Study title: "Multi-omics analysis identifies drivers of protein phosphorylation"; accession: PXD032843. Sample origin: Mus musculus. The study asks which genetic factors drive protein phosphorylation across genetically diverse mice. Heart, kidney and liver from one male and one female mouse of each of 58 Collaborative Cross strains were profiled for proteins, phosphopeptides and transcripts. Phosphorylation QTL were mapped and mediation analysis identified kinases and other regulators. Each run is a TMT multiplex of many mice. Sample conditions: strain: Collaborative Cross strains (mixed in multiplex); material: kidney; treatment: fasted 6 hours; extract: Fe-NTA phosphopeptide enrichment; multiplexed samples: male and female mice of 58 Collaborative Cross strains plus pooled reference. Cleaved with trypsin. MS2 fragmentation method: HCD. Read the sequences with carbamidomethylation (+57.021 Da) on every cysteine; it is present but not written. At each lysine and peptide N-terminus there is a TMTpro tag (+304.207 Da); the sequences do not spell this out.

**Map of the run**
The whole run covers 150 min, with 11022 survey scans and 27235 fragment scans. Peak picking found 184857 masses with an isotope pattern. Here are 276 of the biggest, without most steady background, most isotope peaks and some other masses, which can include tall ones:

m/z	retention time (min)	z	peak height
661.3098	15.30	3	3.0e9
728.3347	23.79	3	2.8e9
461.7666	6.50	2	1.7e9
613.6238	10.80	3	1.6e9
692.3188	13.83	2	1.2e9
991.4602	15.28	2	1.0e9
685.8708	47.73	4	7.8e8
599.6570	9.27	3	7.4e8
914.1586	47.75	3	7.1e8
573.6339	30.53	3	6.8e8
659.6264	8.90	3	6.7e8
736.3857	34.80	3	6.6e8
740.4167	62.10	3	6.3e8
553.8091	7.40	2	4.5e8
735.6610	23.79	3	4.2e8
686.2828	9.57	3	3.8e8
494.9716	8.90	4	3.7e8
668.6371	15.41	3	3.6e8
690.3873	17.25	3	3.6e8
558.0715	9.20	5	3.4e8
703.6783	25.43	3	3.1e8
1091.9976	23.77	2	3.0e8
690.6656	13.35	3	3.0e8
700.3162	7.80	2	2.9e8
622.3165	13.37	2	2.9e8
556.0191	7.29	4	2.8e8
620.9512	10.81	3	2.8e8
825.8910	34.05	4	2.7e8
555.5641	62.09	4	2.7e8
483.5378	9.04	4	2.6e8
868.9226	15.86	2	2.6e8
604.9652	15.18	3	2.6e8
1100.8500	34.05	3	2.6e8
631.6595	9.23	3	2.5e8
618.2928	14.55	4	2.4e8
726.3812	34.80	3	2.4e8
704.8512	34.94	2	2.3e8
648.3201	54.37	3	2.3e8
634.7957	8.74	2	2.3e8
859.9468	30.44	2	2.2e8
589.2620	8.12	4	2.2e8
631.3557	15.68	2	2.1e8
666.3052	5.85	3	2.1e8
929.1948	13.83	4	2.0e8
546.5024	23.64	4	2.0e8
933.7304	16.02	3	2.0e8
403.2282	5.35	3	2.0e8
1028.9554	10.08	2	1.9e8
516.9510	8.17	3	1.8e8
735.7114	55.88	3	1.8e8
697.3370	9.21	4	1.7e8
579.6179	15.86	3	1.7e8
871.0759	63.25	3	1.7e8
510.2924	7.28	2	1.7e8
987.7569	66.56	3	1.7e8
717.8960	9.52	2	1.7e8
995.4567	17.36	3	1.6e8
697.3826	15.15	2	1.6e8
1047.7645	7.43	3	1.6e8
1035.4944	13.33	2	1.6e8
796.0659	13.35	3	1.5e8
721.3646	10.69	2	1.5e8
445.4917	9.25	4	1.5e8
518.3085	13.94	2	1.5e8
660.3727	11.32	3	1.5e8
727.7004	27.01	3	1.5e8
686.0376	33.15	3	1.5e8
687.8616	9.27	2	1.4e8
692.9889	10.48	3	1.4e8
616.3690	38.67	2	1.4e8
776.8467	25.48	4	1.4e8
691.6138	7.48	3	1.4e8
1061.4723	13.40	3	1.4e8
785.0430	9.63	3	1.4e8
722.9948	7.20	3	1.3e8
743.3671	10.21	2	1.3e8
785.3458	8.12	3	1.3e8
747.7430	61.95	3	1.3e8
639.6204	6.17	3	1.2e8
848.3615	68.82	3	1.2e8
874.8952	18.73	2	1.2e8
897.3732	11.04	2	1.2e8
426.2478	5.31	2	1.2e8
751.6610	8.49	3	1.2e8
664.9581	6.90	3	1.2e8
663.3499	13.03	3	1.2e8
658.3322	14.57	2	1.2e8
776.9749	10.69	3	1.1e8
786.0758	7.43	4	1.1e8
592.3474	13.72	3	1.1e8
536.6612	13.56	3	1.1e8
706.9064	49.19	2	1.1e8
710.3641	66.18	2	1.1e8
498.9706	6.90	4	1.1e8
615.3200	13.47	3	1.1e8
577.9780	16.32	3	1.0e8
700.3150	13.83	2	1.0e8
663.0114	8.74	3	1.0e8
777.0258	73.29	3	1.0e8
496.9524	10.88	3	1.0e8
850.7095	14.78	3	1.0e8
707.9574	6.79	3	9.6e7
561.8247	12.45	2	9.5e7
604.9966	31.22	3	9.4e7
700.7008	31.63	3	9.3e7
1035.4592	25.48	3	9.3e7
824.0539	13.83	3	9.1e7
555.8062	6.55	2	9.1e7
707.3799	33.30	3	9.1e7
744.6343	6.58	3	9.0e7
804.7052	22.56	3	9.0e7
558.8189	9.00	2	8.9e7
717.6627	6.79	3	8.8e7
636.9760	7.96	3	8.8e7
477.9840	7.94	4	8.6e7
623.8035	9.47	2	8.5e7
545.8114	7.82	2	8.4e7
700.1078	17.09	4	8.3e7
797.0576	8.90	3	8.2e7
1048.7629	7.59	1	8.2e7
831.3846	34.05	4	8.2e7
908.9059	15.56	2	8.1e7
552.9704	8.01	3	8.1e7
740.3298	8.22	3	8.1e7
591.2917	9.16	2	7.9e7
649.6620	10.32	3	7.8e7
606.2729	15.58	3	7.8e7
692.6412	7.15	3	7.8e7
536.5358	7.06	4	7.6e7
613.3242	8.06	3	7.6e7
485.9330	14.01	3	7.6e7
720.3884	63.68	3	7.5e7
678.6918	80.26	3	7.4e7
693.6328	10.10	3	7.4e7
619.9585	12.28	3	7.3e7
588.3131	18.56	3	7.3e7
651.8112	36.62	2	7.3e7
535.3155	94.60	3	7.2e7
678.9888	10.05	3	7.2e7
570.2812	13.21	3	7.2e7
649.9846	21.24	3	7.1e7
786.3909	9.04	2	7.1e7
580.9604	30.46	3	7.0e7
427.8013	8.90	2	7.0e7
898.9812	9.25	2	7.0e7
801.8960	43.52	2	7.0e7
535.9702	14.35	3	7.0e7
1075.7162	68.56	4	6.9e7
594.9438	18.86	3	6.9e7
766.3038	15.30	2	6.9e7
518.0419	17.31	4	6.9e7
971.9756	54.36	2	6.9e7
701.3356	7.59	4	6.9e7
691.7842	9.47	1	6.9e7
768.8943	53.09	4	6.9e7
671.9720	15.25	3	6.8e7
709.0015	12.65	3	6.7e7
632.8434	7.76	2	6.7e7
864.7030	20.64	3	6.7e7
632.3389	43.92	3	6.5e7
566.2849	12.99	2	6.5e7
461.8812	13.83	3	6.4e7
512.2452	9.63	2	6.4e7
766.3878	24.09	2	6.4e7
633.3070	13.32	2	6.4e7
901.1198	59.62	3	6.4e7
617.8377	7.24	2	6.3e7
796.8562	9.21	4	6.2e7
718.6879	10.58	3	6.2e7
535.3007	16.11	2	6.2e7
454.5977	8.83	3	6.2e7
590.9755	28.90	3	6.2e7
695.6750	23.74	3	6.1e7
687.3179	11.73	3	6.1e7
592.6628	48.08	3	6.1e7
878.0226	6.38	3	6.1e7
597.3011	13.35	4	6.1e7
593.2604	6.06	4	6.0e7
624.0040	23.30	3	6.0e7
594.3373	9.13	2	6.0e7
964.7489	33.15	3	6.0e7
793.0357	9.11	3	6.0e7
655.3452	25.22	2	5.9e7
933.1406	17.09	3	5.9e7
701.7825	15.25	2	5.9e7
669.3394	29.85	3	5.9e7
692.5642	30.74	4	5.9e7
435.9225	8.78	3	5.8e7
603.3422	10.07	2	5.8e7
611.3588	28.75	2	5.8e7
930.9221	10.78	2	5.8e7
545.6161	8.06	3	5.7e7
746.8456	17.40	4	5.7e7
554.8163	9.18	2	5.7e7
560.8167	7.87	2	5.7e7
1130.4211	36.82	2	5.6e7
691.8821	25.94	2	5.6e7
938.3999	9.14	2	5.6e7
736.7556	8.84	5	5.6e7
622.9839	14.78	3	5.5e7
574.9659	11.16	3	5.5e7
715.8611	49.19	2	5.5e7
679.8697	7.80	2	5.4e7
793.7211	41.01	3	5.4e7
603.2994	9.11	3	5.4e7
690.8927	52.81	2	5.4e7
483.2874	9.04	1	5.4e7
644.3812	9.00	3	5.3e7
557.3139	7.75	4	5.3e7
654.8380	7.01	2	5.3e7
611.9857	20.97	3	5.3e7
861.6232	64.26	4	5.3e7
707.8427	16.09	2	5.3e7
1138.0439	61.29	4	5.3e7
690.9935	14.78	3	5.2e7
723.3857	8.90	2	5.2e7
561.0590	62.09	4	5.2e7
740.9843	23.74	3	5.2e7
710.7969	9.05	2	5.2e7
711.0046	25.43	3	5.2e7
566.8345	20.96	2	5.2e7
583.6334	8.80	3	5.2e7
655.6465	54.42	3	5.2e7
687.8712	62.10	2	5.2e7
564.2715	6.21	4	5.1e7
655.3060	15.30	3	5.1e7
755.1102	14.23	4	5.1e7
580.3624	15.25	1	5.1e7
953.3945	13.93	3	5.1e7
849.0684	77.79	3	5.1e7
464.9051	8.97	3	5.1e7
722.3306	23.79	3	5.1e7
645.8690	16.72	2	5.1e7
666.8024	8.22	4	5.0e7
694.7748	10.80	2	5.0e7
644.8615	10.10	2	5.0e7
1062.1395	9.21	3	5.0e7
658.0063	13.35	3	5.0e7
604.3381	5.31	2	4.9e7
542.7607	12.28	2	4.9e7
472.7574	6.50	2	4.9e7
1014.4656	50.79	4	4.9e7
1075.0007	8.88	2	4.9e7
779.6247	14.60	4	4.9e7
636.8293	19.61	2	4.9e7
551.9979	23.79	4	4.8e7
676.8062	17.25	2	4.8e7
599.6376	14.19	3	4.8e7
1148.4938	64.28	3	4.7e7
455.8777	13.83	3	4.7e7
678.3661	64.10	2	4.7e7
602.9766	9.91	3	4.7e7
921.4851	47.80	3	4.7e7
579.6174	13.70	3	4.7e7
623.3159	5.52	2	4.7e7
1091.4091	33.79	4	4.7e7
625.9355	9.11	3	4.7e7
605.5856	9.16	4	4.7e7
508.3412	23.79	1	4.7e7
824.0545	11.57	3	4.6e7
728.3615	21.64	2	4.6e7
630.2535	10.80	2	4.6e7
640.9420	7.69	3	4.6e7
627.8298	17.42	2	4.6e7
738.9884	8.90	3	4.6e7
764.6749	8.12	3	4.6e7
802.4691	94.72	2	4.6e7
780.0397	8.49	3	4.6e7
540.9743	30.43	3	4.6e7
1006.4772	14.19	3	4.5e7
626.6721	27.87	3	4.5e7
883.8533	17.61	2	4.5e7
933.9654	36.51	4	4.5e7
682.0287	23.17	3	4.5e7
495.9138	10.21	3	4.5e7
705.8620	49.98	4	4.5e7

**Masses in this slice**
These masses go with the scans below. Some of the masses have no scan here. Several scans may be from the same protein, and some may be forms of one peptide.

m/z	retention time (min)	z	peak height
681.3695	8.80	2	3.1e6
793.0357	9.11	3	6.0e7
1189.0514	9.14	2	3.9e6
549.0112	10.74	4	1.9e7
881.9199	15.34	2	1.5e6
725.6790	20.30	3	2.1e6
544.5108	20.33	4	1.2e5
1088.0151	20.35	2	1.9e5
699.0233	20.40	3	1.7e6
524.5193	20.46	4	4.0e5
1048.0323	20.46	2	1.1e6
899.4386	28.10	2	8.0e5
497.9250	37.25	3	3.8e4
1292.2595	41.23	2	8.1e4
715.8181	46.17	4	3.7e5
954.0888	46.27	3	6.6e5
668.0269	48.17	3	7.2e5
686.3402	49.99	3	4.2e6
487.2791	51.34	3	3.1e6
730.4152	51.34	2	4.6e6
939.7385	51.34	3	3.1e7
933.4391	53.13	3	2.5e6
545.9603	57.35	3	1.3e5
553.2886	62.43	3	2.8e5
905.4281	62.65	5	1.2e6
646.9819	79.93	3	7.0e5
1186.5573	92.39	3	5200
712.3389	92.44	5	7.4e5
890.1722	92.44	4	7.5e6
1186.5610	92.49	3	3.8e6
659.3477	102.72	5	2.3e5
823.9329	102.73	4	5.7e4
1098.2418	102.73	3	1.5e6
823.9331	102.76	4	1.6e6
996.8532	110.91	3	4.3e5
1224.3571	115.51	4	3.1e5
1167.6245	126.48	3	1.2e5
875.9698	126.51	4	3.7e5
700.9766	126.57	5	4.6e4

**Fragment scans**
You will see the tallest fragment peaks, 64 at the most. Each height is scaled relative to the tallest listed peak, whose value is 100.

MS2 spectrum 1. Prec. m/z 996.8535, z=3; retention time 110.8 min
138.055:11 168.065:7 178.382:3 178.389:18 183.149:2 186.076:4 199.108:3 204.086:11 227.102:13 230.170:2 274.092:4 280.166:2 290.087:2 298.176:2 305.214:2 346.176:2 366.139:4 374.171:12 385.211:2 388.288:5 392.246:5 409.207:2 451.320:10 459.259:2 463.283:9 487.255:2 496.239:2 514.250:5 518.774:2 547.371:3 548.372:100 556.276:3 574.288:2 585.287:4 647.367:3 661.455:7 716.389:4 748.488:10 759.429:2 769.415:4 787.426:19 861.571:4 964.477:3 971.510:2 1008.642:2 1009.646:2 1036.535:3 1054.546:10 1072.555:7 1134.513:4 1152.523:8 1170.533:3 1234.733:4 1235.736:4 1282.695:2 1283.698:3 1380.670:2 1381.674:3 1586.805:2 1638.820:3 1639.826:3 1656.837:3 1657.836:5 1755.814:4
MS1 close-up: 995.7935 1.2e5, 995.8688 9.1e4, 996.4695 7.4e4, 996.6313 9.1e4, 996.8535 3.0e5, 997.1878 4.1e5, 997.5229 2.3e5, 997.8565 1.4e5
Peak assignments:
548.372	y2
787.426	b6-H3PO4
227.102	PE internal
374.171	PEF internal
748.488	y4
451.320	y1
463.283	b2
1152.523	b9-H2O
661.455	y3
1072.555	b9-H3PO4
514.250	PLSTD internal
1657.836	b15-H3PO4 iso1
392.246	b1
716.389	b5-H3PO4
585.287	PLSTDA internal
861.571	y5
1235.736	y8 iso1
1234.733	y8
199.108	TP internal
647.367	b4
1170.533	b9
1381.674	b11 iso1
1656.837	b15-H3PO4
1283.698	b11-H3PO4 iso1
305.214	tag ion
971.510	b8-H3PO4
298.176	PLS internal
1282.695	b11-H3PO4
1380.670	b11
1009.646	y6 iso1
487.255	PEFL internal
1008.642	y6
574.288	PEFLS internal
280.166	PLS-H2O internal
Match: SAPSS[Phospho]APSTPLSTDAPEFLSIPK
Assignment confidence: more likely than not
Lower-ranked matches: SAPSSAPS[Phospho]TPLSTDAPEFLSIPK [less likely]; SAPSSAPST[Phospho]PLSTDAPEFLSIPK [less likely]
The site of the modification is ambiguous.

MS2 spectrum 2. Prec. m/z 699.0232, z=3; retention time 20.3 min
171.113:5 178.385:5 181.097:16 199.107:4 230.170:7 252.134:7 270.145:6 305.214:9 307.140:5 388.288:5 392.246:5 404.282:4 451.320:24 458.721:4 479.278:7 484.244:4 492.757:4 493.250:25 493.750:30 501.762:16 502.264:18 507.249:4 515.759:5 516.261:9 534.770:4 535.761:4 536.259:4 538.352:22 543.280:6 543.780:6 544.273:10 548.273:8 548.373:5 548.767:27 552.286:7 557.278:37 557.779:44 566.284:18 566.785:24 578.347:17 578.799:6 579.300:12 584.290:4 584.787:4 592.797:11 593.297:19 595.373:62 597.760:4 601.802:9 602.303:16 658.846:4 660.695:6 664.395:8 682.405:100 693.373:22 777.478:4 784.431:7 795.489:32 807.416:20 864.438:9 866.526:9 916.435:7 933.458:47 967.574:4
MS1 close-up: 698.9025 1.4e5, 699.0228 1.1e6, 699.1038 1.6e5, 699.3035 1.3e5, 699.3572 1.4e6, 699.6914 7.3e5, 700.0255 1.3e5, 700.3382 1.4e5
Peak assignments:
682.405	y4
595.373	y3
933.458	b7-H3PO4
795.489	y5
451.320	y1
538.352	y2
693.373	b4
807.416	b5
578.347	b3
181.097	PT-H2O internal
864.438	b6
866.526	y6
305.214	tag ion
664.395	y4-H2O
479.278	b2
252.134	PTA-H2O internal
270.145	PTA internal
171.113	PT-CO internal
392.246	b1
777.478	y5-H2O
967.574	y7
199.107	PT internal
Match: SSVDNGS[Phospho]PTALSGSK
Assignment confidence: almost certain

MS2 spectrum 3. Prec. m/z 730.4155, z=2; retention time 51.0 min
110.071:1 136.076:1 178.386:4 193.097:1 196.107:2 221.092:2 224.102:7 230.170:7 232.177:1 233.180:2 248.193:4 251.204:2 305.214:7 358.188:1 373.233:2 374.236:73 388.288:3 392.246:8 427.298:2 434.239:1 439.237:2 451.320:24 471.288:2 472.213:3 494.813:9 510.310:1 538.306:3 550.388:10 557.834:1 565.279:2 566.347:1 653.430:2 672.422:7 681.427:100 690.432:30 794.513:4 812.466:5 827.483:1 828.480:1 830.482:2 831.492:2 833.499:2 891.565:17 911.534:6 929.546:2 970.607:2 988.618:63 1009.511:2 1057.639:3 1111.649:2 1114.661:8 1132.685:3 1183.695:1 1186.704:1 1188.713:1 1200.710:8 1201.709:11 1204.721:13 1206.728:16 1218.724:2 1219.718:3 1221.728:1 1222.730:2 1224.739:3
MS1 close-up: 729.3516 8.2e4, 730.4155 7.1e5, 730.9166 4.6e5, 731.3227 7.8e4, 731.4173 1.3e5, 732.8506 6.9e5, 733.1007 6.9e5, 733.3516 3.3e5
Peak assignments:
681.427	y3
988.618	y6
451.320	y1
891.565	y5
550.388	y2
494.813	y6++
305.214	tag ion
911.534	b6-H3PO4
812.466	b5-H3PO4
794.513	y4
538.306	PPLMV internal
472.213	b1
439.237	PPLM internal
471.288	b2-H3PO4
1009.511	b6
Match: S[Phospho]PPLMVK
Assignment confidence: almost certain

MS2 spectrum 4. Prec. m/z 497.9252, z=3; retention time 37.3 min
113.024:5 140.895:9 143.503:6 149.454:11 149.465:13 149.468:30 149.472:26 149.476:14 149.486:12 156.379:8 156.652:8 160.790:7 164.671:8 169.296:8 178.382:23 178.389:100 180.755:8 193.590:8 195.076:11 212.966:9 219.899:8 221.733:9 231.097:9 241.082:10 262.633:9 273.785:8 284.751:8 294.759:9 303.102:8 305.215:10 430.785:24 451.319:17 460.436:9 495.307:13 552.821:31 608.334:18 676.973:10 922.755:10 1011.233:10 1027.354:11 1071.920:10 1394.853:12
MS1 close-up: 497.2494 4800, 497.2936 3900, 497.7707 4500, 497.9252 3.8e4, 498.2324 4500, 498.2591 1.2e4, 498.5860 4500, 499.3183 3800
Peak assignments: nothing assigned
Match: unassigned

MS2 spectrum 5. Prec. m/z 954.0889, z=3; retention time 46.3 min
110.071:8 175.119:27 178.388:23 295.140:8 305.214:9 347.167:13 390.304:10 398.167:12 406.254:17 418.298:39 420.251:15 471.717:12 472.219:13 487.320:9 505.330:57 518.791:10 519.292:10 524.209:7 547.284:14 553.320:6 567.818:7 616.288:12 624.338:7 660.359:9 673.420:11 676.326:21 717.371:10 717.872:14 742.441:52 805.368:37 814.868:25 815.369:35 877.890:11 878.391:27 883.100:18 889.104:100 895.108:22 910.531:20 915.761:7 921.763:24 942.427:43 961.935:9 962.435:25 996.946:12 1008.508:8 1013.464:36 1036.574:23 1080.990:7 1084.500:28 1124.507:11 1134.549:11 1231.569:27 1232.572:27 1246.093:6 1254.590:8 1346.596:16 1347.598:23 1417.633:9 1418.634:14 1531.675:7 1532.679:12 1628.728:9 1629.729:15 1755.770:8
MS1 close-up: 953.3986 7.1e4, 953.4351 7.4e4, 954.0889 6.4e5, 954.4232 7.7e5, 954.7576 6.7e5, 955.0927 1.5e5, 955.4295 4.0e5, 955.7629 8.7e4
Peak assignments:
505.330	b2
742.441	b5-H3PO4
942.427	y8
418.298	b1
805.368	y7
1013.464	y9
815.369	y15++ iso1
1084.500	y10
1232.572	y11 iso1
175.119	y1
1231.569	y11
814.868	y15++
1347.598	y12 iso1
676.326	y6
910.531	b7-H3PO4
1346.596	y12
1629.729	y15 iso1
547.284	y5
1418.634	y13 iso1
347.167	y3
472.219	y8++ iso1
616.288	y11++
471.717	y8++
398.167	PNAD internal
1532.679	y14 iso1
673.420	b4
1134.549	b9-H3PO4
877.890	y17-H3PO4++
390.304	a1
1417.633	y13
305.214	tag ion
961.935	y19-H3PO4++
487.320	b2-H2O
1628.728	y15
110.071	immonium H
1008.508	b7
1531.675	y14
Match: ISPAS[Phospho]PAGS[Phospho]PNADFAAHEESLGDR
Assignment confidence: almost certain

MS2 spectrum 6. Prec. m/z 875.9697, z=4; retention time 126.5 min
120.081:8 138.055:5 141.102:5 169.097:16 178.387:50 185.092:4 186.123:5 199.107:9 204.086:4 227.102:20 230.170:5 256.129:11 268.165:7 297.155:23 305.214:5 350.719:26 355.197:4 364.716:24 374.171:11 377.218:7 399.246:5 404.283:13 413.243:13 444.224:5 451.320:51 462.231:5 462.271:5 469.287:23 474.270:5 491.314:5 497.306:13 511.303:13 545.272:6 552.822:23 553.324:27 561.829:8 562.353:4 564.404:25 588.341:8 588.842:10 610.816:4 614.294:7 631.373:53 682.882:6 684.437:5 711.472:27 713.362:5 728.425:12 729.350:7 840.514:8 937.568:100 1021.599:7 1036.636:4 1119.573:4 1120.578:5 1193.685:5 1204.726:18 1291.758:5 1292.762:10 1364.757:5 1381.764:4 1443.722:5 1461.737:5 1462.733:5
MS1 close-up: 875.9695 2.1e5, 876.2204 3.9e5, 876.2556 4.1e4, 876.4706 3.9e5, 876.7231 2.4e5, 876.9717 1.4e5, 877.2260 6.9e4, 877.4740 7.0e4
Peak assignments:
937.568	y5
631.373	b4-H3PO4
451.320	y1
711.472	y3
564.404	y2
297.155	PAQ internal
469.287	y5++
227.102	PE internal
1204.726	y8
169.097	PA internal
404.283	b1
728.425	b5-H3PO4
374.171	PEF internal
256.129	SPA internal
199.107	TP internal
840.514	y4
120.081	immonium F
268.165	PAV internal
1021.599	b8-H3PO4
729.350	b4
545.272	PAQFT internal
1291.758	y9
1193.685	b10-H3PO4
141.102	PA-CO internal
305.214	tag ion
491.314	b2
1462.733	b12-H2O iso1
444.224	PAQF internal
1461.737	b12-H2O
1120.578	b8 iso1
355.197	VSPA internal
1119.573	b8
562.353	b3
1381.764	b12-H3PO4
185.092	SP internal
1036.636	y6
Match: VSAS[Phospho]PPPVTASTPAQFTSVSPAVPEFLK
Assignment confidence: almost certain

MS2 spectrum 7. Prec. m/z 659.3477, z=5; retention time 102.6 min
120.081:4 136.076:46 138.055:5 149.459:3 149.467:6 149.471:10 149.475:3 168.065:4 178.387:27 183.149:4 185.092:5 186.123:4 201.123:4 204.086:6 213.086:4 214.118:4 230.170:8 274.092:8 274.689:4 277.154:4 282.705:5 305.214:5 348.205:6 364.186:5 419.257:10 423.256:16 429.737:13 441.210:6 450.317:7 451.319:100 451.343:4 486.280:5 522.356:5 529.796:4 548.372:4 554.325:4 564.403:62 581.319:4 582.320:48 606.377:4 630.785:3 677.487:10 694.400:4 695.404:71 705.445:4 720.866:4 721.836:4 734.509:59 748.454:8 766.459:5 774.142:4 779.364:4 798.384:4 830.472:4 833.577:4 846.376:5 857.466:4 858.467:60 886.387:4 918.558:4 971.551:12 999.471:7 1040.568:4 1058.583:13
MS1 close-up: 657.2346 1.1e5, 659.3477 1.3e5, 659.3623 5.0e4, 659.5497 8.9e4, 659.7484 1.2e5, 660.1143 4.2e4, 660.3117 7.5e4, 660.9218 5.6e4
Peak assignments:
451.319	y1
695.404	b3
564.403	y2
858.467	b4
734.509	y4
582.320	b2
136.076	immonium Y
1058.583	b6
971.551	b5
677.487	y3
419.257	b1
441.210	PTQN internal
185.092	SP internal
364.186	YLS internal
282.705	y2++
305.214	tag ion
186.123	NV-CO internal
833.577	y5
1040.568	b6-H2O
214.118	NV internal
830.472	a4
554.325	a2
277.154	YL internal
201.123	LS internal
Match: NYLYLSPSGNTS[Phospho]PPGSPTQNVGLLK
Assignment confidence: less likely
Lower-ranked matches: NYLYLSPSGNTSPPGS[Phospho]PTQNVGLLK [less likely]; NYLYLSPS[Phospho]GNTSPPGSPTQNVGLLK [less likely]
The site of the modification is ambiguous.

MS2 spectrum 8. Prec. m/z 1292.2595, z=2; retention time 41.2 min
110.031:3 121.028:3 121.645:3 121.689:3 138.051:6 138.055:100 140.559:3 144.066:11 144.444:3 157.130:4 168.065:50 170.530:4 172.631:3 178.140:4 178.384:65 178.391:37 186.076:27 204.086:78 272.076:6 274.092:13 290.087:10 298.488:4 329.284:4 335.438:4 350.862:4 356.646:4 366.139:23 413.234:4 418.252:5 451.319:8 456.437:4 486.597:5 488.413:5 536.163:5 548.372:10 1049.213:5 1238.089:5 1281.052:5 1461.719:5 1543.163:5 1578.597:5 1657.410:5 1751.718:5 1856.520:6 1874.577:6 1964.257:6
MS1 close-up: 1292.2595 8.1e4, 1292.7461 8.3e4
Peak assignments: nothing assigned
Match: no confident match

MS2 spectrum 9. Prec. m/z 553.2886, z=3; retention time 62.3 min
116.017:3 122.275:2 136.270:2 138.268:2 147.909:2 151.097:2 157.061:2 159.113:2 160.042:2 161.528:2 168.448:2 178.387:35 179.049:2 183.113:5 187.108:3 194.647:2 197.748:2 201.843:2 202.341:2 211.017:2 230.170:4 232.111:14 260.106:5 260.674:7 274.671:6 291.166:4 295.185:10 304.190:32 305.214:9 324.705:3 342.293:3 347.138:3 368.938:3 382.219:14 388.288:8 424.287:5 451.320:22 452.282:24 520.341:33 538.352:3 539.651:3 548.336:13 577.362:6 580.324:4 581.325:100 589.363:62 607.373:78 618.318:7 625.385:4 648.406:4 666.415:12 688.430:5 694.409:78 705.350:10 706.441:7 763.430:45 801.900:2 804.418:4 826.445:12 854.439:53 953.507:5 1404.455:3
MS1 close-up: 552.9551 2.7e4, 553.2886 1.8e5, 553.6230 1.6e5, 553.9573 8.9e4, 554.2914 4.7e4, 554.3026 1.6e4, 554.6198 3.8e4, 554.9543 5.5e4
Peak assignments:
581.325	b2
694.409	b3
607.373	y3-H3PO4
854.439	b4
520.341	y2-H3PO4
304.190	y3-H3PO4++
452.282	b1
451.320	y1
232.111	CV-CO internal
666.415	a3
826.445	a4
705.350	y3
305.214	tag ion
618.318	y2
706.441	y4-H3PO4
260.674	y2-H3PO4++
260.106	CV internal
424.287	a1
953.507	b5
804.418	y4
347.138	CVS internal
187.108	VS internal
159.113	VS-CO internal
Match: FEICVSS[Phospho]K
Assignment confidence: almost certain

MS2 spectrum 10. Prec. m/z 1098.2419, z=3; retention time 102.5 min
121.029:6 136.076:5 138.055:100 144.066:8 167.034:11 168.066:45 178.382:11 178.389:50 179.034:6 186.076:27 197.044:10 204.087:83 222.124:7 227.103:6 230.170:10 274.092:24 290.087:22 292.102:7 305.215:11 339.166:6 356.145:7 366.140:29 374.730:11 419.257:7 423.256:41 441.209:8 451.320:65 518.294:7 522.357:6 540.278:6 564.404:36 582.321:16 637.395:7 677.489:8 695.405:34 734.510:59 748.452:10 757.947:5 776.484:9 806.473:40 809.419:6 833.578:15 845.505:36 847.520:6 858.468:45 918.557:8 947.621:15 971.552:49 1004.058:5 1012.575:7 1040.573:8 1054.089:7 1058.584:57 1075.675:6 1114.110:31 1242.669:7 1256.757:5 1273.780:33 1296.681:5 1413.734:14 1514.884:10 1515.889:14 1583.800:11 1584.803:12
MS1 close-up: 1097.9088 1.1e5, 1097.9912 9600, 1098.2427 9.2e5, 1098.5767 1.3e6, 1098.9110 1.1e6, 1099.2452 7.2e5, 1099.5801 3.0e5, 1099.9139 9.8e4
Peak assignments:
451.320	y1
734.510	y4
1058.584	b6
971.552	b5
858.468	b4
806.473	y13++
564.404	y2
695.405	b3
1273.780	y9
582.321	b2
947.621	y6
833.578	y5
1515.889	y12 iso1
1413.734	b10
1584.803	b12-H3PO4 iso1
305.215	tag ion
1583.800	b12-H3PO4
1514.884	y12
677.489	y3
1040.573	b6-H2O
441.209	PTQN internal
419.257	b1
1242.669	b8
637.395	y9++
1075.675	y7
339.166	PPGS internal
540.278	PTQNV internal
757.947	y12++
1256.757	y9-NH3
136.076	immonium Y
Match: NYLYLSPSGNTS[Phospho]PPGSPTQNVGLLK
Assignment confidence: highly likely
Lower-ranked matches: NYLYLSPSGNT[Phospho]SPPGSPTQNVGLLK [less likely]
The site of the modification is ambiguous.

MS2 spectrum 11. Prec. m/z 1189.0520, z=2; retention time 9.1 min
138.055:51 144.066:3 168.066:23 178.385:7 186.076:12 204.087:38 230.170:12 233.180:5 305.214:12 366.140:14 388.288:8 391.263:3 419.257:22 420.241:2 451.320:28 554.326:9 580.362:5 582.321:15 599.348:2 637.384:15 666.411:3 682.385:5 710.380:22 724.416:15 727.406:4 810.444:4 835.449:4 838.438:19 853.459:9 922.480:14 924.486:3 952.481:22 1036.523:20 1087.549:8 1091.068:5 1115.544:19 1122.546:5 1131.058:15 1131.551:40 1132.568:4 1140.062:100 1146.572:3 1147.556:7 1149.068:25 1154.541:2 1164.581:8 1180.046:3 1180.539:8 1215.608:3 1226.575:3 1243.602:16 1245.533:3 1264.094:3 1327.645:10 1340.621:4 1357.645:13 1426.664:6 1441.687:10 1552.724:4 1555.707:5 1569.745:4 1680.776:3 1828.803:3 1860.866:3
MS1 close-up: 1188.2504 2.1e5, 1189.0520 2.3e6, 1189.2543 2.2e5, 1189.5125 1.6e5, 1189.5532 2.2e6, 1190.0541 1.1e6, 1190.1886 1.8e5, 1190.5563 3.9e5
Peak assignments:
1140.062	parent-H3PO4++
451.320	y1
710.380	b3
419.257	b1
952.481	b5
1036.523	y7-H3PO4
1115.544	b6
838.438	b4
1243.602	b7
724.416	y4
582.321	b2
637.384	y3
922.480	y6-H3PO4
1357.645	b8
305.214	tag ion
1441.687	y10-H3PO4
1327.645	y9-H3PO4
853.459	y5
554.326	a2
1164.581	y8-H3PO4
1087.549	a6
1180.539	parent-NH3++
1426.664	b9-H3PO4
682.385	a3
580.362	y2
1555.707	b10-H3PO4
810.444	a4
835.449	y5-H2O
1569.745	y11-H3PO4
1340.621	b8-NH3
1828.803	b13-H3PO4
924.486	a5
1226.575	b7-NH3
391.263	a1
1215.608	a7
1180.046	parent-H2O++
1860.866	y13-H3PO4
1245.533	y8-NH3
Match: NYQQNYQNS[Phospho]ESGEK
Assignment confidence: almost certain

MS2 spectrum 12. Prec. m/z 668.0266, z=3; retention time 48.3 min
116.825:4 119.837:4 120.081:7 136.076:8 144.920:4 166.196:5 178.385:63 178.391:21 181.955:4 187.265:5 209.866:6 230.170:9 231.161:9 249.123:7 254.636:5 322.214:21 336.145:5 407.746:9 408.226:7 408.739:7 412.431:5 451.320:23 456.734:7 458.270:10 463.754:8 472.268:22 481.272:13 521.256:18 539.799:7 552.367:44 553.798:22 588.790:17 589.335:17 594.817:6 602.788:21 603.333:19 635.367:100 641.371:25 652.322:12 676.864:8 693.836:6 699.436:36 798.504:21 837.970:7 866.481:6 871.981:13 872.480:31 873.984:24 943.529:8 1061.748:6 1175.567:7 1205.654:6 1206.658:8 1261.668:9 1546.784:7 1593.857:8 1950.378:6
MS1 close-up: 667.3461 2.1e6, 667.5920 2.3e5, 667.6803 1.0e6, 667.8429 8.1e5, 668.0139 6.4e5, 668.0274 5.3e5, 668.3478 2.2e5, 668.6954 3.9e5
Peak assignments:
635.367	parent-H3PO4+++
552.367	y2
699.436	y3
451.320	y1
472.268	b6-H3PO4++
553.798	b7-H3PO4++
602.788	b7++
322.214	b3-H3PO4++
798.504	y4
603.333	b8-H3PO4++
521.256	b6++
652.322	b8++
231.161	b1++
407.746	b5-H3PO4++
1261.668	y8
676.864	b9-H3PO4++
943.529	b6-H3PO4
1206.658	b8-H3PO4 iso1
136.076	immonium Y
120.081	immonium F
249.123	FT internal
456.734	b5++
1205.654	b8-H3PO4
Match: RLS[Phospho]GNEYVFTK
Assignment confidence: almost certain

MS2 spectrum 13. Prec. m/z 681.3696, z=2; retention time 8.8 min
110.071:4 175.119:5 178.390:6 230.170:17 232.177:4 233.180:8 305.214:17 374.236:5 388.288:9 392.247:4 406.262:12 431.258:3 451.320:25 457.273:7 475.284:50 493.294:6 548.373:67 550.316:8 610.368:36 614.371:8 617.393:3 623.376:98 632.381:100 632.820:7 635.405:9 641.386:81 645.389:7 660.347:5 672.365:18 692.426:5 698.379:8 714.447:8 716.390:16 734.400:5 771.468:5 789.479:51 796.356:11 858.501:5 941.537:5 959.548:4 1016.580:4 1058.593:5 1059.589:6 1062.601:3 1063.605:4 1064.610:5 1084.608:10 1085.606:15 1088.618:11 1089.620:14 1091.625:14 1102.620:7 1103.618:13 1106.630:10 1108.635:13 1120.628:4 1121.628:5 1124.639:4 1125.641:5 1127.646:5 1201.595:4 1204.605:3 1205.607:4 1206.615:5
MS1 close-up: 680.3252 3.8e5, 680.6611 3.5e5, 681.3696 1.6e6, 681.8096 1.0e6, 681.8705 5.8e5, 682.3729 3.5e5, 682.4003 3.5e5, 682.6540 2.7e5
Peak assignments:
632.381	parent-H3PO4++
548.373	y2
789.479	y5
475.284	b2-H3PO4
451.320	y1
672.365	parent-H2O++
305.214	tag ion
716.390	b5-H3PO4
406.262	b1
796.356	b5-H2O
635.405	y3
692.426	y4
858.501	y6-H3PO4
771.468	y5-H2O
617.393	y3-H2O
Match: TS[Phospho]PGSPK
Assignment confidence: almost certain

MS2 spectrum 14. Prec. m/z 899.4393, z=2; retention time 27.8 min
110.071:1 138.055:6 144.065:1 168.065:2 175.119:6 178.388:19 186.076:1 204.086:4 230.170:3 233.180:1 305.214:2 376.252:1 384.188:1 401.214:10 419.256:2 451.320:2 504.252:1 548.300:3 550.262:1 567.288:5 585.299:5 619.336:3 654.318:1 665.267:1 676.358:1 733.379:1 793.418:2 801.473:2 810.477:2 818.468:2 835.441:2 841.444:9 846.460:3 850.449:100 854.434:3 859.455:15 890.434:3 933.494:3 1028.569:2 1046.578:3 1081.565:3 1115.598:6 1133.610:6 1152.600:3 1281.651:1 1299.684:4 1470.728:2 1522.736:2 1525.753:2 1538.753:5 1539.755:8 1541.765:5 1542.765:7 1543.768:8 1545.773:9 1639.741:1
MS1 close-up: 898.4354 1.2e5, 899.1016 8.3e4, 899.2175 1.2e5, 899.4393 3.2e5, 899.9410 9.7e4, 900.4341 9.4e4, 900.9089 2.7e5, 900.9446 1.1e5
Peak assignments:
850.449	parent-H3PO4++
401.214	y3
175.119	y1
1115.598	b9-H3PO4
567.288	y5-H2O
585.299	y5
1299.684	b11-H3PO4
1152.600	y12-H3PO4
1046.578	b8
890.434	parent-H2O++
1081.565	y11-H3PO4
933.494	b7
548.300	b2
619.336	b3
854.434	y8-H3PO4
846.460	b6
1028.569	b8-H2O
419.256	b1
818.468	a6
305.214	tag ion
384.188	y3-NH3
676.358	b4
733.379	b5
654.318	y6-H3PO4
1281.651	y13-H3PO4
Match: NEAGGLSLS[Phospho]PSPER
Assignment confidence: more likely than not
Lower-ranked matches: NEAGGLSLSPS[Phospho]PER [less likely]
The site of the modification is ambiguous.

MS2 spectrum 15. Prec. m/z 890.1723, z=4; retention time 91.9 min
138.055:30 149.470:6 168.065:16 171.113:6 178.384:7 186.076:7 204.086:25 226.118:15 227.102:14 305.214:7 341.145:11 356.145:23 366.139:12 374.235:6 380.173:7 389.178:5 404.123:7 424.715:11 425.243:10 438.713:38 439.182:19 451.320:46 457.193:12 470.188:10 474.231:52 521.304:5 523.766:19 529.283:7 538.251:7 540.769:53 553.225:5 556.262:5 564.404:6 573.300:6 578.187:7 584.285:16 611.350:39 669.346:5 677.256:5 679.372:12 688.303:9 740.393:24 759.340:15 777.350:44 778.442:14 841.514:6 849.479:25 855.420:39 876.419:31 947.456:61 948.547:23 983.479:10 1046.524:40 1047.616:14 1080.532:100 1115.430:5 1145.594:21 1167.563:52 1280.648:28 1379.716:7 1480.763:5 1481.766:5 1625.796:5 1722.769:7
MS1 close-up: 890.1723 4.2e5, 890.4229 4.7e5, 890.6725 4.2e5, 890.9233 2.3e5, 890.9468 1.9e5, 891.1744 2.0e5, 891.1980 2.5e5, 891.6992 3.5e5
Peak assignments:
1080.532	y6
947.456	b6
540.769	y6++
1167.563	y7
451.320	y1
777.350	b4
1046.524	b7
611.350	y2
855.420	y4
876.419	b5
1280.648	y8
849.479	b6-H3PO4
740.393	y3
948.547	b7-H3PO4
356.145	PEE internal
1145.594	b8
584.285	y7++
759.340	b4-H2O
226.118	PQ internal
1047.616	b8-H3PO4
227.102	PE internal
778.442	b5-H3PO4
679.372	b4-H3PO4
457.193	PEET internal
341.145	ENP internal
983.479	y5
470.188	ENPE internal
688.303	b3-H2O
1379.716	y9
1722.769	b13
404.123	CEN internal
305.214	tag ion
171.113	AV internal
1481.766	y10 iso1
521.304	b2-H3PO4
669.346	PEETVL internal
556.262	PEETV internal
1480.763	y10
Match: S[Phospho]FSAVAVVSSCENPEETVLSPQDECK
Assignment confidence: almost certain

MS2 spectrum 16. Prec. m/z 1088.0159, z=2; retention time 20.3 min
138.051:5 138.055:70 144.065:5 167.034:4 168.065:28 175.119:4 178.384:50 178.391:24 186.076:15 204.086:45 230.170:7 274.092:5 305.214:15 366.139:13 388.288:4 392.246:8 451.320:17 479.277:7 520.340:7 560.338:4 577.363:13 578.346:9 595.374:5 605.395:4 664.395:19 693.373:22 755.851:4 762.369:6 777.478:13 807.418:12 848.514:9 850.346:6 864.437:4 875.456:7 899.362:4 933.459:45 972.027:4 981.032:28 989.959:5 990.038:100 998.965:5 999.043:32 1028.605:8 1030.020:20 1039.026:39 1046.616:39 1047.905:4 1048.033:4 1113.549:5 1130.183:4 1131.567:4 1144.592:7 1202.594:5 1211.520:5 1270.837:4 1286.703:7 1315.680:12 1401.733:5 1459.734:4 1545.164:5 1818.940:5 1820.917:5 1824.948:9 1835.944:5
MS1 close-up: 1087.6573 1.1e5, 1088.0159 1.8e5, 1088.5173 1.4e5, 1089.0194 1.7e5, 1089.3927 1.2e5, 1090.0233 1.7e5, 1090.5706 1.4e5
Relative to scan 2, the neutral mass is about 79.97 Da heavier. Recurring here: that scan's b1, b2, b3, b4, b5, b6 and y1. Moved by the same mass: that scan's y4 to 762.369, y5 to 875.456.
Peak assignments:
933.459	b7-H3PO4
1039.026	parent-H3PO4++
1046.616	y8-H3PO4
693.373	b4
664.395	y4-H3PO4
451.320	y1
305.214	tag ion
577.363	y3-H3PO4
777.478	y5-H3PO4
1315.680	b11-H3PO4
807.418	b5
848.514	y6-H3PO4
578.346	b3
392.246	b1
479.277	b2
520.340	y2-H3PO4
1144.592	y8
875.456	y5
762.369	y4
1202.594	b10-H3PO4
1211.520	b9-H2O
560.338	b3-H2O
1131.567	b9-H3PO4
1459.734	b13-H3PO4
864.437	b6
Match: SSVDNGS[Phospho]PTALSGS[Phospho]K
Assignment confidence: highly likely
Lower-ranked matches: SSVDNGS[Phospho]PTALS[Phospho]GSK [less likely]
The site of the modification is ambiguous.

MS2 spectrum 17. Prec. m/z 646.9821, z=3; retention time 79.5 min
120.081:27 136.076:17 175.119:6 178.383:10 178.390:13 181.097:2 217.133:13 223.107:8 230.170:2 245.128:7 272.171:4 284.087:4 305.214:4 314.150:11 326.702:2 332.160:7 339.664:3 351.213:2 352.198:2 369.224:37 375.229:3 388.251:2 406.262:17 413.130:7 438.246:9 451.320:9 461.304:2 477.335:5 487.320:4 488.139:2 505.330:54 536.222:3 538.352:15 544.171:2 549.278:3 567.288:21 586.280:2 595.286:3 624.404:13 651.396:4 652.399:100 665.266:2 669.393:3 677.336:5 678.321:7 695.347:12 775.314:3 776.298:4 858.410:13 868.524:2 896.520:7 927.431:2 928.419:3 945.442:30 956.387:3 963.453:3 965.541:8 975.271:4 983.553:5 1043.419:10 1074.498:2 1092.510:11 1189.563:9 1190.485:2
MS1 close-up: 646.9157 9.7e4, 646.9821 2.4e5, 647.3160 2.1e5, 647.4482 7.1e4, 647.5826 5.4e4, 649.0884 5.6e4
Peak assignments:
652.399	b3
505.330	b2
369.224	y3
945.442	y8-H3PO4
120.081	immonium F
567.288	y5-H3PO4
406.262	b1
136.076	immonium Y
858.410	y7-H3PO4
217.133	FP-CO internal
624.404	a3
695.347	y6-H3PO4
1092.510	y9-H3PO4
314.150	PFS-H2O internal
1043.419	y8
1189.563	y10-H3PO4
438.246	y4-H3PO4
965.541	b6-H2O
245.128	FP internal
896.520	b5
332.160	PFS internal
175.119	y1
983.553	b6
477.335	a2
305.214	tag ion
776.298	y6-NH3
487.320	b2-H2O
272.171	y2
595.286	y10-H3PO4++
956.387	y7
775.314	y6-H2O
536.222	y4
665.266	y5
1190.485	y9
868.524	a5
352.198	y3-NH3
351.213	y3-H2O
Match: TVFPFSYQES[Phospho]PPR
Assignment confidence: almost certain

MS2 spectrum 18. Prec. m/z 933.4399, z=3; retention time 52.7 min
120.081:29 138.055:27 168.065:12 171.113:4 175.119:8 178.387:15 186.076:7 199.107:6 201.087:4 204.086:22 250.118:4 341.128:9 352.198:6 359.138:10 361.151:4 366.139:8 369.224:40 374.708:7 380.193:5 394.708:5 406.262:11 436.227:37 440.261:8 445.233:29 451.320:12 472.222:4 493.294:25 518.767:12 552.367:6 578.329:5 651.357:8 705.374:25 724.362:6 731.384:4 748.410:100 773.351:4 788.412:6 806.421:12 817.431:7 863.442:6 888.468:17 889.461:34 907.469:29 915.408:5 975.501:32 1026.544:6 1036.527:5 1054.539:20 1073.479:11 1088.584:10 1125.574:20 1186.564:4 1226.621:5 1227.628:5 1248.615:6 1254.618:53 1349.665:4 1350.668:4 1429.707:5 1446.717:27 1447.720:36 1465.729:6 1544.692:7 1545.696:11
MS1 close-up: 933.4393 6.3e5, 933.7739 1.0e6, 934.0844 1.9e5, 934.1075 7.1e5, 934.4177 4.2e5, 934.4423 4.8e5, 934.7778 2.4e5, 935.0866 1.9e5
Peak assignments:
748.410	y7
1254.618	b9
369.224	y3
1447.720	y14-H3PO4 iso1
889.461	b6-H2O
975.501	y10-H3PO4
907.469	b6
120.081	immonium F
1446.717	y14-H3PO4
493.294	b2
705.374	b4
1054.539	b7
1125.574	b8
888.468	y9-H3PO4
806.421	b5
1545.696	y14 iso1
406.262	b1
1073.479	y10
359.138	PTC internal
1088.584	y11-H3PO4
341.128	PTC-H2O internal
440.261	y4
651.357	y6
175.119	y1
1544.692	y14
817.431	y8-H3PO4
374.708	y7++
788.412	b5-H2O
1248.615	y12-H3PO4
199.107	PT internal
352.198	y3-NH3
1026.544	a7
1227.628	a9 iso1
915.408	y8
380.193	PPNA internal
1226.621	a9
1036.527	b7-H2O
201.087	AE internal
1350.668	y13-H3PO4 iso1
472.222	PTCL internal
171.113	PT-CO internal
731.384	y7-NH3
1349.665	y13-H3PO4
361.151	CLS internal
1186.564	y11
Match: TSPDTTFAEPTCLSAS[Phospho]PPNAPPR
Assignment confidence: almost certain

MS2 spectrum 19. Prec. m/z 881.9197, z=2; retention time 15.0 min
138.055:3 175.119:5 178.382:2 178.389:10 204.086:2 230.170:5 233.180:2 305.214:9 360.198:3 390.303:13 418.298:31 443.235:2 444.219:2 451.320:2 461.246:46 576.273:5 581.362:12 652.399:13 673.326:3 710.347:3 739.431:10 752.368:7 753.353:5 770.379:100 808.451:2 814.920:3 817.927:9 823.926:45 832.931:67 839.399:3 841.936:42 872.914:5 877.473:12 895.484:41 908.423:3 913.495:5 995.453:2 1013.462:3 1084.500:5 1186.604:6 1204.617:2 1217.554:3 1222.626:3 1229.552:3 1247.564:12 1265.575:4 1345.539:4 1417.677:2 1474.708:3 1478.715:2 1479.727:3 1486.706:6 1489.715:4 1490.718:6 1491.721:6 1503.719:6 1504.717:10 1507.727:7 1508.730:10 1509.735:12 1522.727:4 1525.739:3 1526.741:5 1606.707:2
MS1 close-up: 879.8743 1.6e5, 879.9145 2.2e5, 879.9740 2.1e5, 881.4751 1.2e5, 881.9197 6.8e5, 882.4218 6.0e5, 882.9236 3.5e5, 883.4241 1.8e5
Peak assignments:
770.379	y7
832.931	parent-H3PO4++
461.246	y4
895.484	b6-H3PO4
418.298	b1
652.399	b3
390.303	a1
581.362	b2
1247.564	y12-H3PO4
739.431	b4
305.214	tag ion
752.368	y7-H2O
1084.500	y11-H3PO4
753.353	y7-NH3
175.119	y1
576.273	y5
872.914	parent-H2O++
1345.539	y12
1013.462	y10-H3PO4
673.326	y6
360.198	y3
839.399	y8-H3PO4
808.451	b5-H2O
1204.617	b9-H3PO4
443.235	y4-H2O
444.219	y4-NH3
Match: IYASSS[Phospho]PPDTGQR
Assignment confidence: highly likely
Lower-ranked matches: IYASS[Phospho]SPPDTGQR [less likely]
The site of the modification is ambiguous.

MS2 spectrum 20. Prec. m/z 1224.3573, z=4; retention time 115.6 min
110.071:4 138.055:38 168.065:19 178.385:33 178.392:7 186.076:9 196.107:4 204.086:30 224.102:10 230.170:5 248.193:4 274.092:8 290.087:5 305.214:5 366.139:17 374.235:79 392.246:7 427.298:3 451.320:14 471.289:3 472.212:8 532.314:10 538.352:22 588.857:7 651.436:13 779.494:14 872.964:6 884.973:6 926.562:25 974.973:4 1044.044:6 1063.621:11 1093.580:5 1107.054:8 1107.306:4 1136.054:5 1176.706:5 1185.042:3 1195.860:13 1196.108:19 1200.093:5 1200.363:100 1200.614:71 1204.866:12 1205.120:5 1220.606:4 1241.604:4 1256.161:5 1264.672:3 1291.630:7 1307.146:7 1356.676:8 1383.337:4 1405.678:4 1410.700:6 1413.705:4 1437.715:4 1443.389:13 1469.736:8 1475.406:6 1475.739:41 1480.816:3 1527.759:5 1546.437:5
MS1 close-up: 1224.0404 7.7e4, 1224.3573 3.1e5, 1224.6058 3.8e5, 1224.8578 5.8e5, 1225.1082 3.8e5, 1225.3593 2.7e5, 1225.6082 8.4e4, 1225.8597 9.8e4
Peak assignments:
926.562	y5
538.352	y2
779.494	y4
451.320	y1
651.436	y3
1063.621	y6
532.314	y6++
472.212	b1
1469.736	b21-H3PO4++
588.857	y7++
305.214	tag ion
1176.706	y7
110.071	immonium H
1220.606	b9-H3PO4
471.289	b2-H3PO4
Match: S[Phospho]PPPPEEEAKDEEEDQTLVNLDTYTSDLHFQISK
Assignment confidence: highly likely

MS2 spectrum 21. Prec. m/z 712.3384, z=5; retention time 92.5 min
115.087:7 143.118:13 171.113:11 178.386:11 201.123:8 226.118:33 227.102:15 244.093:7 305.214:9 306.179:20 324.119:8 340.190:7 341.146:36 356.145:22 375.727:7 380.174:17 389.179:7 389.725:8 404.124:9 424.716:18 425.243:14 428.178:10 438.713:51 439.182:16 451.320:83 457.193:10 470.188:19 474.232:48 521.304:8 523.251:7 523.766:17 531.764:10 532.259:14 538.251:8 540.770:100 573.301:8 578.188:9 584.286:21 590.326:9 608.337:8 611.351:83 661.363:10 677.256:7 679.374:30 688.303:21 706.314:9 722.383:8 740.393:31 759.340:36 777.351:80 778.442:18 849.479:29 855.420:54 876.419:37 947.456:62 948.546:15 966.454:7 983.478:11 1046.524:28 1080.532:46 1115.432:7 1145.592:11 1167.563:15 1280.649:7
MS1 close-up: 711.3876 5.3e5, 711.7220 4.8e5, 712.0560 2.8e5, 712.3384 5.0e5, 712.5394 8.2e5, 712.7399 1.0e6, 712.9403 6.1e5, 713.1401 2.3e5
Same neutral mass as scan 15, at another charge. Recurring here: scan 15's y3, y4, y5, y6, y6++, y7, y7++ and y8.
Peak assignments:
540.770	y6++
451.320	y1
611.351	y2
777.351	b4
947.456	b6
855.420	y4
1080.532	y6
876.419	b5
759.340	b4-H2O
341.146	ENP internal
226.118	PQ internal
740.393	y3
679.374	b4-H3PO4
849.479	b6-H3PO4
1046.524	b7
356.145	PEE internal
688.303	b3-H2O
584.286	y7++
306.179	y2++
470.188	ENPE internal
778.442	b5-H3PO4
948.546	b7-H3PO4
227.102	PE internal
1167.563	y7
532.259	y6-NH3++
143.118	AV-CO internal
1145.592	b8
171.113	AV internal
983.478	y5
428.178	SPQD internal
457.193	PEET internal
531.764	y6-H2O++
404.124	CEN internal
305.214	tag ion
706.314	b3
722.383	y3-H2O
201.123	TV internal
521.304	b2-H3PO4
608.337	b3-H3PO4
966.454	y5-NH3
1280.649	y8
244.093	EN internal
Match: S[Phospho]FSAVAVVSSCENPEETVLSPQDECK
Assignment confidence: highly likely

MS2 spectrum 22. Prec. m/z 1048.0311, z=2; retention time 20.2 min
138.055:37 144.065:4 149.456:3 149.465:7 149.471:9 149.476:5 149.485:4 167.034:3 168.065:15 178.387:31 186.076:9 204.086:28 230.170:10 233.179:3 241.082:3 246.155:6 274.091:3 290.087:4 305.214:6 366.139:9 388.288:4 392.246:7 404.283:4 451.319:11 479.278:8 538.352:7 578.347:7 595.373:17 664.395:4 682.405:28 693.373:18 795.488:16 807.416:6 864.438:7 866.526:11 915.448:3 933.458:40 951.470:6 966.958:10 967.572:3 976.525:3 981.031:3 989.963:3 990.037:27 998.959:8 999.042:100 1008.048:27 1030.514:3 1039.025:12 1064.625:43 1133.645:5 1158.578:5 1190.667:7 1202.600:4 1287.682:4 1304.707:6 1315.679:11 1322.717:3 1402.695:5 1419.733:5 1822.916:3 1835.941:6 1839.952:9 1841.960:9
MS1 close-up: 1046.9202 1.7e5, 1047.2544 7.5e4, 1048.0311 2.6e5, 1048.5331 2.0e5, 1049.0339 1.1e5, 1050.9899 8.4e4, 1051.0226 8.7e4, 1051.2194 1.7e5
Same neutral mass as scan 2, at another charge and at about the same time. The peaks in common include scan 2's b6, y1, y2, y3, y4, y5, y6 and y7.
Peak assignments:
999.042	parent-H3PO4++
1064.625	y8
933.458	b7-H3PO4
682.405	y4
693.373	b4
595.373	y3
795.488	y5
1039.025	parent-H2O++
451.319	y1
866.526	y6
1315.679	b11-H3PO4
479.278	b2
578.347	b3
1190.667	y10-H3PO4
864.438	b6
392.246	b1
538.352	y2
305.214	tag ion
1304.707	y11-H3PO4
807.416	b5
1402.695	y11
1133.645	y9-H3PO4
1419.733	y12-H3PO4
664.395	y4-H2O
1202.600	b10-H3PO4
967.572	y7
1030.514	b8-H3PO4
Match: SSVDNGS[Phospho]PTALSGSK
Assignment confidence: almost certain

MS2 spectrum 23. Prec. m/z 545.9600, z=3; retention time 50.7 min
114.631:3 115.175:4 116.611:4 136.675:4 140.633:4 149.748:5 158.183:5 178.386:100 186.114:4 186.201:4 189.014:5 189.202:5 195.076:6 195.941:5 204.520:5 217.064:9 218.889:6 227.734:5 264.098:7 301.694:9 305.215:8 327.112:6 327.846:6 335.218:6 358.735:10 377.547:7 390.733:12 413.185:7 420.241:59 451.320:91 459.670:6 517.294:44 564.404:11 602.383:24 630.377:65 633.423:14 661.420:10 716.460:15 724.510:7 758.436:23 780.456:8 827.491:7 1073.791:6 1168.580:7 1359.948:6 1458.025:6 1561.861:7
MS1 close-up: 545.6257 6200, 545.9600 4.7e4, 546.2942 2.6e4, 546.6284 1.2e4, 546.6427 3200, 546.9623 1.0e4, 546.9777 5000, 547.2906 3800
Peak assignments: nothing assigned
Match: unknown

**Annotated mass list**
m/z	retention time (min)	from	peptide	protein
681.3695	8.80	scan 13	TS[Phospho]PGSPK	Prkag2
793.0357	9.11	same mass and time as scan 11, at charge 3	NYQQNYQNS[Phospho]ESGEK	Ybx1
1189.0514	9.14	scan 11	NYQQNYQNS[Phospho]ESGEK	Ybx1
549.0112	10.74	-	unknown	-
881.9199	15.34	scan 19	IYASSS[Phospho]PPDTGQR (site uncertain)	Prkag2
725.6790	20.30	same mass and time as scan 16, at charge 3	SSVDNGS[Phospho]PTALSGS[Phospho]K (site uncertain)	Arhgap24
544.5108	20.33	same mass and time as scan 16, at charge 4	SSVDNGS[Phospho]PTALSGS[Phospho]K (site uncertain)	Arhgap24
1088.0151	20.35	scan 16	SSVDNGS[Phospho]PTALSGS[Phospho]K (site uncertain)	Arhgap24
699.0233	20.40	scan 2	SSVDNGS[Phospho]PTALSGSK	Arhgap24
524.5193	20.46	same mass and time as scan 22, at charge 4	SSVDNGS[Phospho]PTALSGSK	Arhgap24
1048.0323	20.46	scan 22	SSVDNGS[Phospho]PTALSGSK	Arhgap24
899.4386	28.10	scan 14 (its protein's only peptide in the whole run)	NEAGGLSLS[Phospho]PSPER (site uncertain)	Scarf2 (rests on one peptide)
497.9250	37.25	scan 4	unknown	-
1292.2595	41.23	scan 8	unknown	-
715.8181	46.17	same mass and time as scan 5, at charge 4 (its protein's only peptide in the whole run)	ISPAS[Phospho]PAGS[Phospho]PNADFAAHEESLGDR	Entr1 (rests on one peptide)
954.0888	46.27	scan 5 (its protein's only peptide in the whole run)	ISPAS[Phospho]PAGS[Phospho]PNADFAAHEESLGDR	Entr1 (rests on one peptide)
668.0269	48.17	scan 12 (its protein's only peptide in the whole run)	RLS[Phospho]GNEYVFTK	Pde8b (rests on one peptide)
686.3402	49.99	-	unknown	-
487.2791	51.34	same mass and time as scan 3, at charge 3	S[Phospho]PPLMVK	Arhgap24
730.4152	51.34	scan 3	S[Phospho]PPLMVK	Arhgap24
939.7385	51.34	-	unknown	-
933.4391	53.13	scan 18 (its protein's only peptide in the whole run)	TSPDTTFAEPTCLSAS[Phospho]PPNAPPR	Arhgap10 (rests on one peptide)
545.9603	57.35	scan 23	unknown	-
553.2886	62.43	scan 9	FEICVSS[Phospho]K	Eepd1
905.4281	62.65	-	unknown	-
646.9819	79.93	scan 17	TVFPFSYQES[Phospho]PPR	Prkag2
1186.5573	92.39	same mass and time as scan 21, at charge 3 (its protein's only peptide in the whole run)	S[Phospho]FSAVAVVSSCENPEETVLSPQDECK	Kcnj16 (rests on one peptide)
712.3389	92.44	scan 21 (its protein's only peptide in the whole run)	S[Phospho]FSAVAVVSSCENPEETVLSPQDECK	Kcnj16 (rests on one peptide)
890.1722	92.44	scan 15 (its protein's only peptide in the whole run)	S[Phospho]FSAVAVVSSCENPEETVLSPQDECK	Kcnj16 (rests on one peptide)
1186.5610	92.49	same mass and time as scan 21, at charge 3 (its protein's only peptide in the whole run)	S[Phospho]FSAVAVVSSCENPEETVLSPQDECK	Kcnj16 (rests on one peptide)
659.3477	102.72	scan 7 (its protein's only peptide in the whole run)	NYLYLSPSGNTS[Phospho]PPGSPTQNVGLLK (only a guess)	Tpd52, if the peptide is right (rests on one peptide)
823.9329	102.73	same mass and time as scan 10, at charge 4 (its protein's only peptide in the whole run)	NYLYLSPSGNTS[Phospho]PPGSPTQNVGLLK (site uncertain)	Tpd52 (rests on one peptide)
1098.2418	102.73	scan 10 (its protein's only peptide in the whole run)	NYLYLSPSGNTS[Phospho]PPGSPTQNVGLLK (site uncertain)	Tpd52 (rests on one peptide)
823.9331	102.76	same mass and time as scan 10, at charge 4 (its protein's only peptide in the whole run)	NYLYLSPSGNTS[Phospho]PPGSPTQNVGLLK (site uncertain)	Tpd52 (rests on one peptide)
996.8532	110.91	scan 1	SAPSS[Phospho]APSTPLSTDAPEFLSIPK (site uncertain)	Pitpnc1
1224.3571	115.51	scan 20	S[Phospho]PPPPEEEAKDEEEDQTLVNLDTYTSDLHFQISK	Hnrnpul2
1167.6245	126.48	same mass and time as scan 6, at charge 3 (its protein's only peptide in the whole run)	VSAS[Phospho]PPPVTASTPAQFTSVSPAVPEFLK	Mrtfb (rests on one peptide)
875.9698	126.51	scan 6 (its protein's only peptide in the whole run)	VSAS[Phospho]PPPVTASTPAQFTSVSPAVPEFLK	Mrtfb (rests on one peptide)
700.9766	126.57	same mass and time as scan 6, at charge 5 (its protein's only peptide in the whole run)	VSAS[Phospho]PPPVTASTPAQFTSVSPAVPEFLK	Mrtfb (rests on one peptide)

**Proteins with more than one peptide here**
- Scans 2, 3, 16 and 22: 2 peptides of Rho GTPase-activating protein 24 (Arhgap24, Q8C4V1). These scans cover residues 384-398 and 414-420 of its 747 residues.
- Scans 13, 17 and 19: 3 peptides of 5'-AMP-activated protein kinase subunit gamma-2 (Prkag2, Q91WG5). These scans cover residues 97-116 and 191-203 of its 566 residues.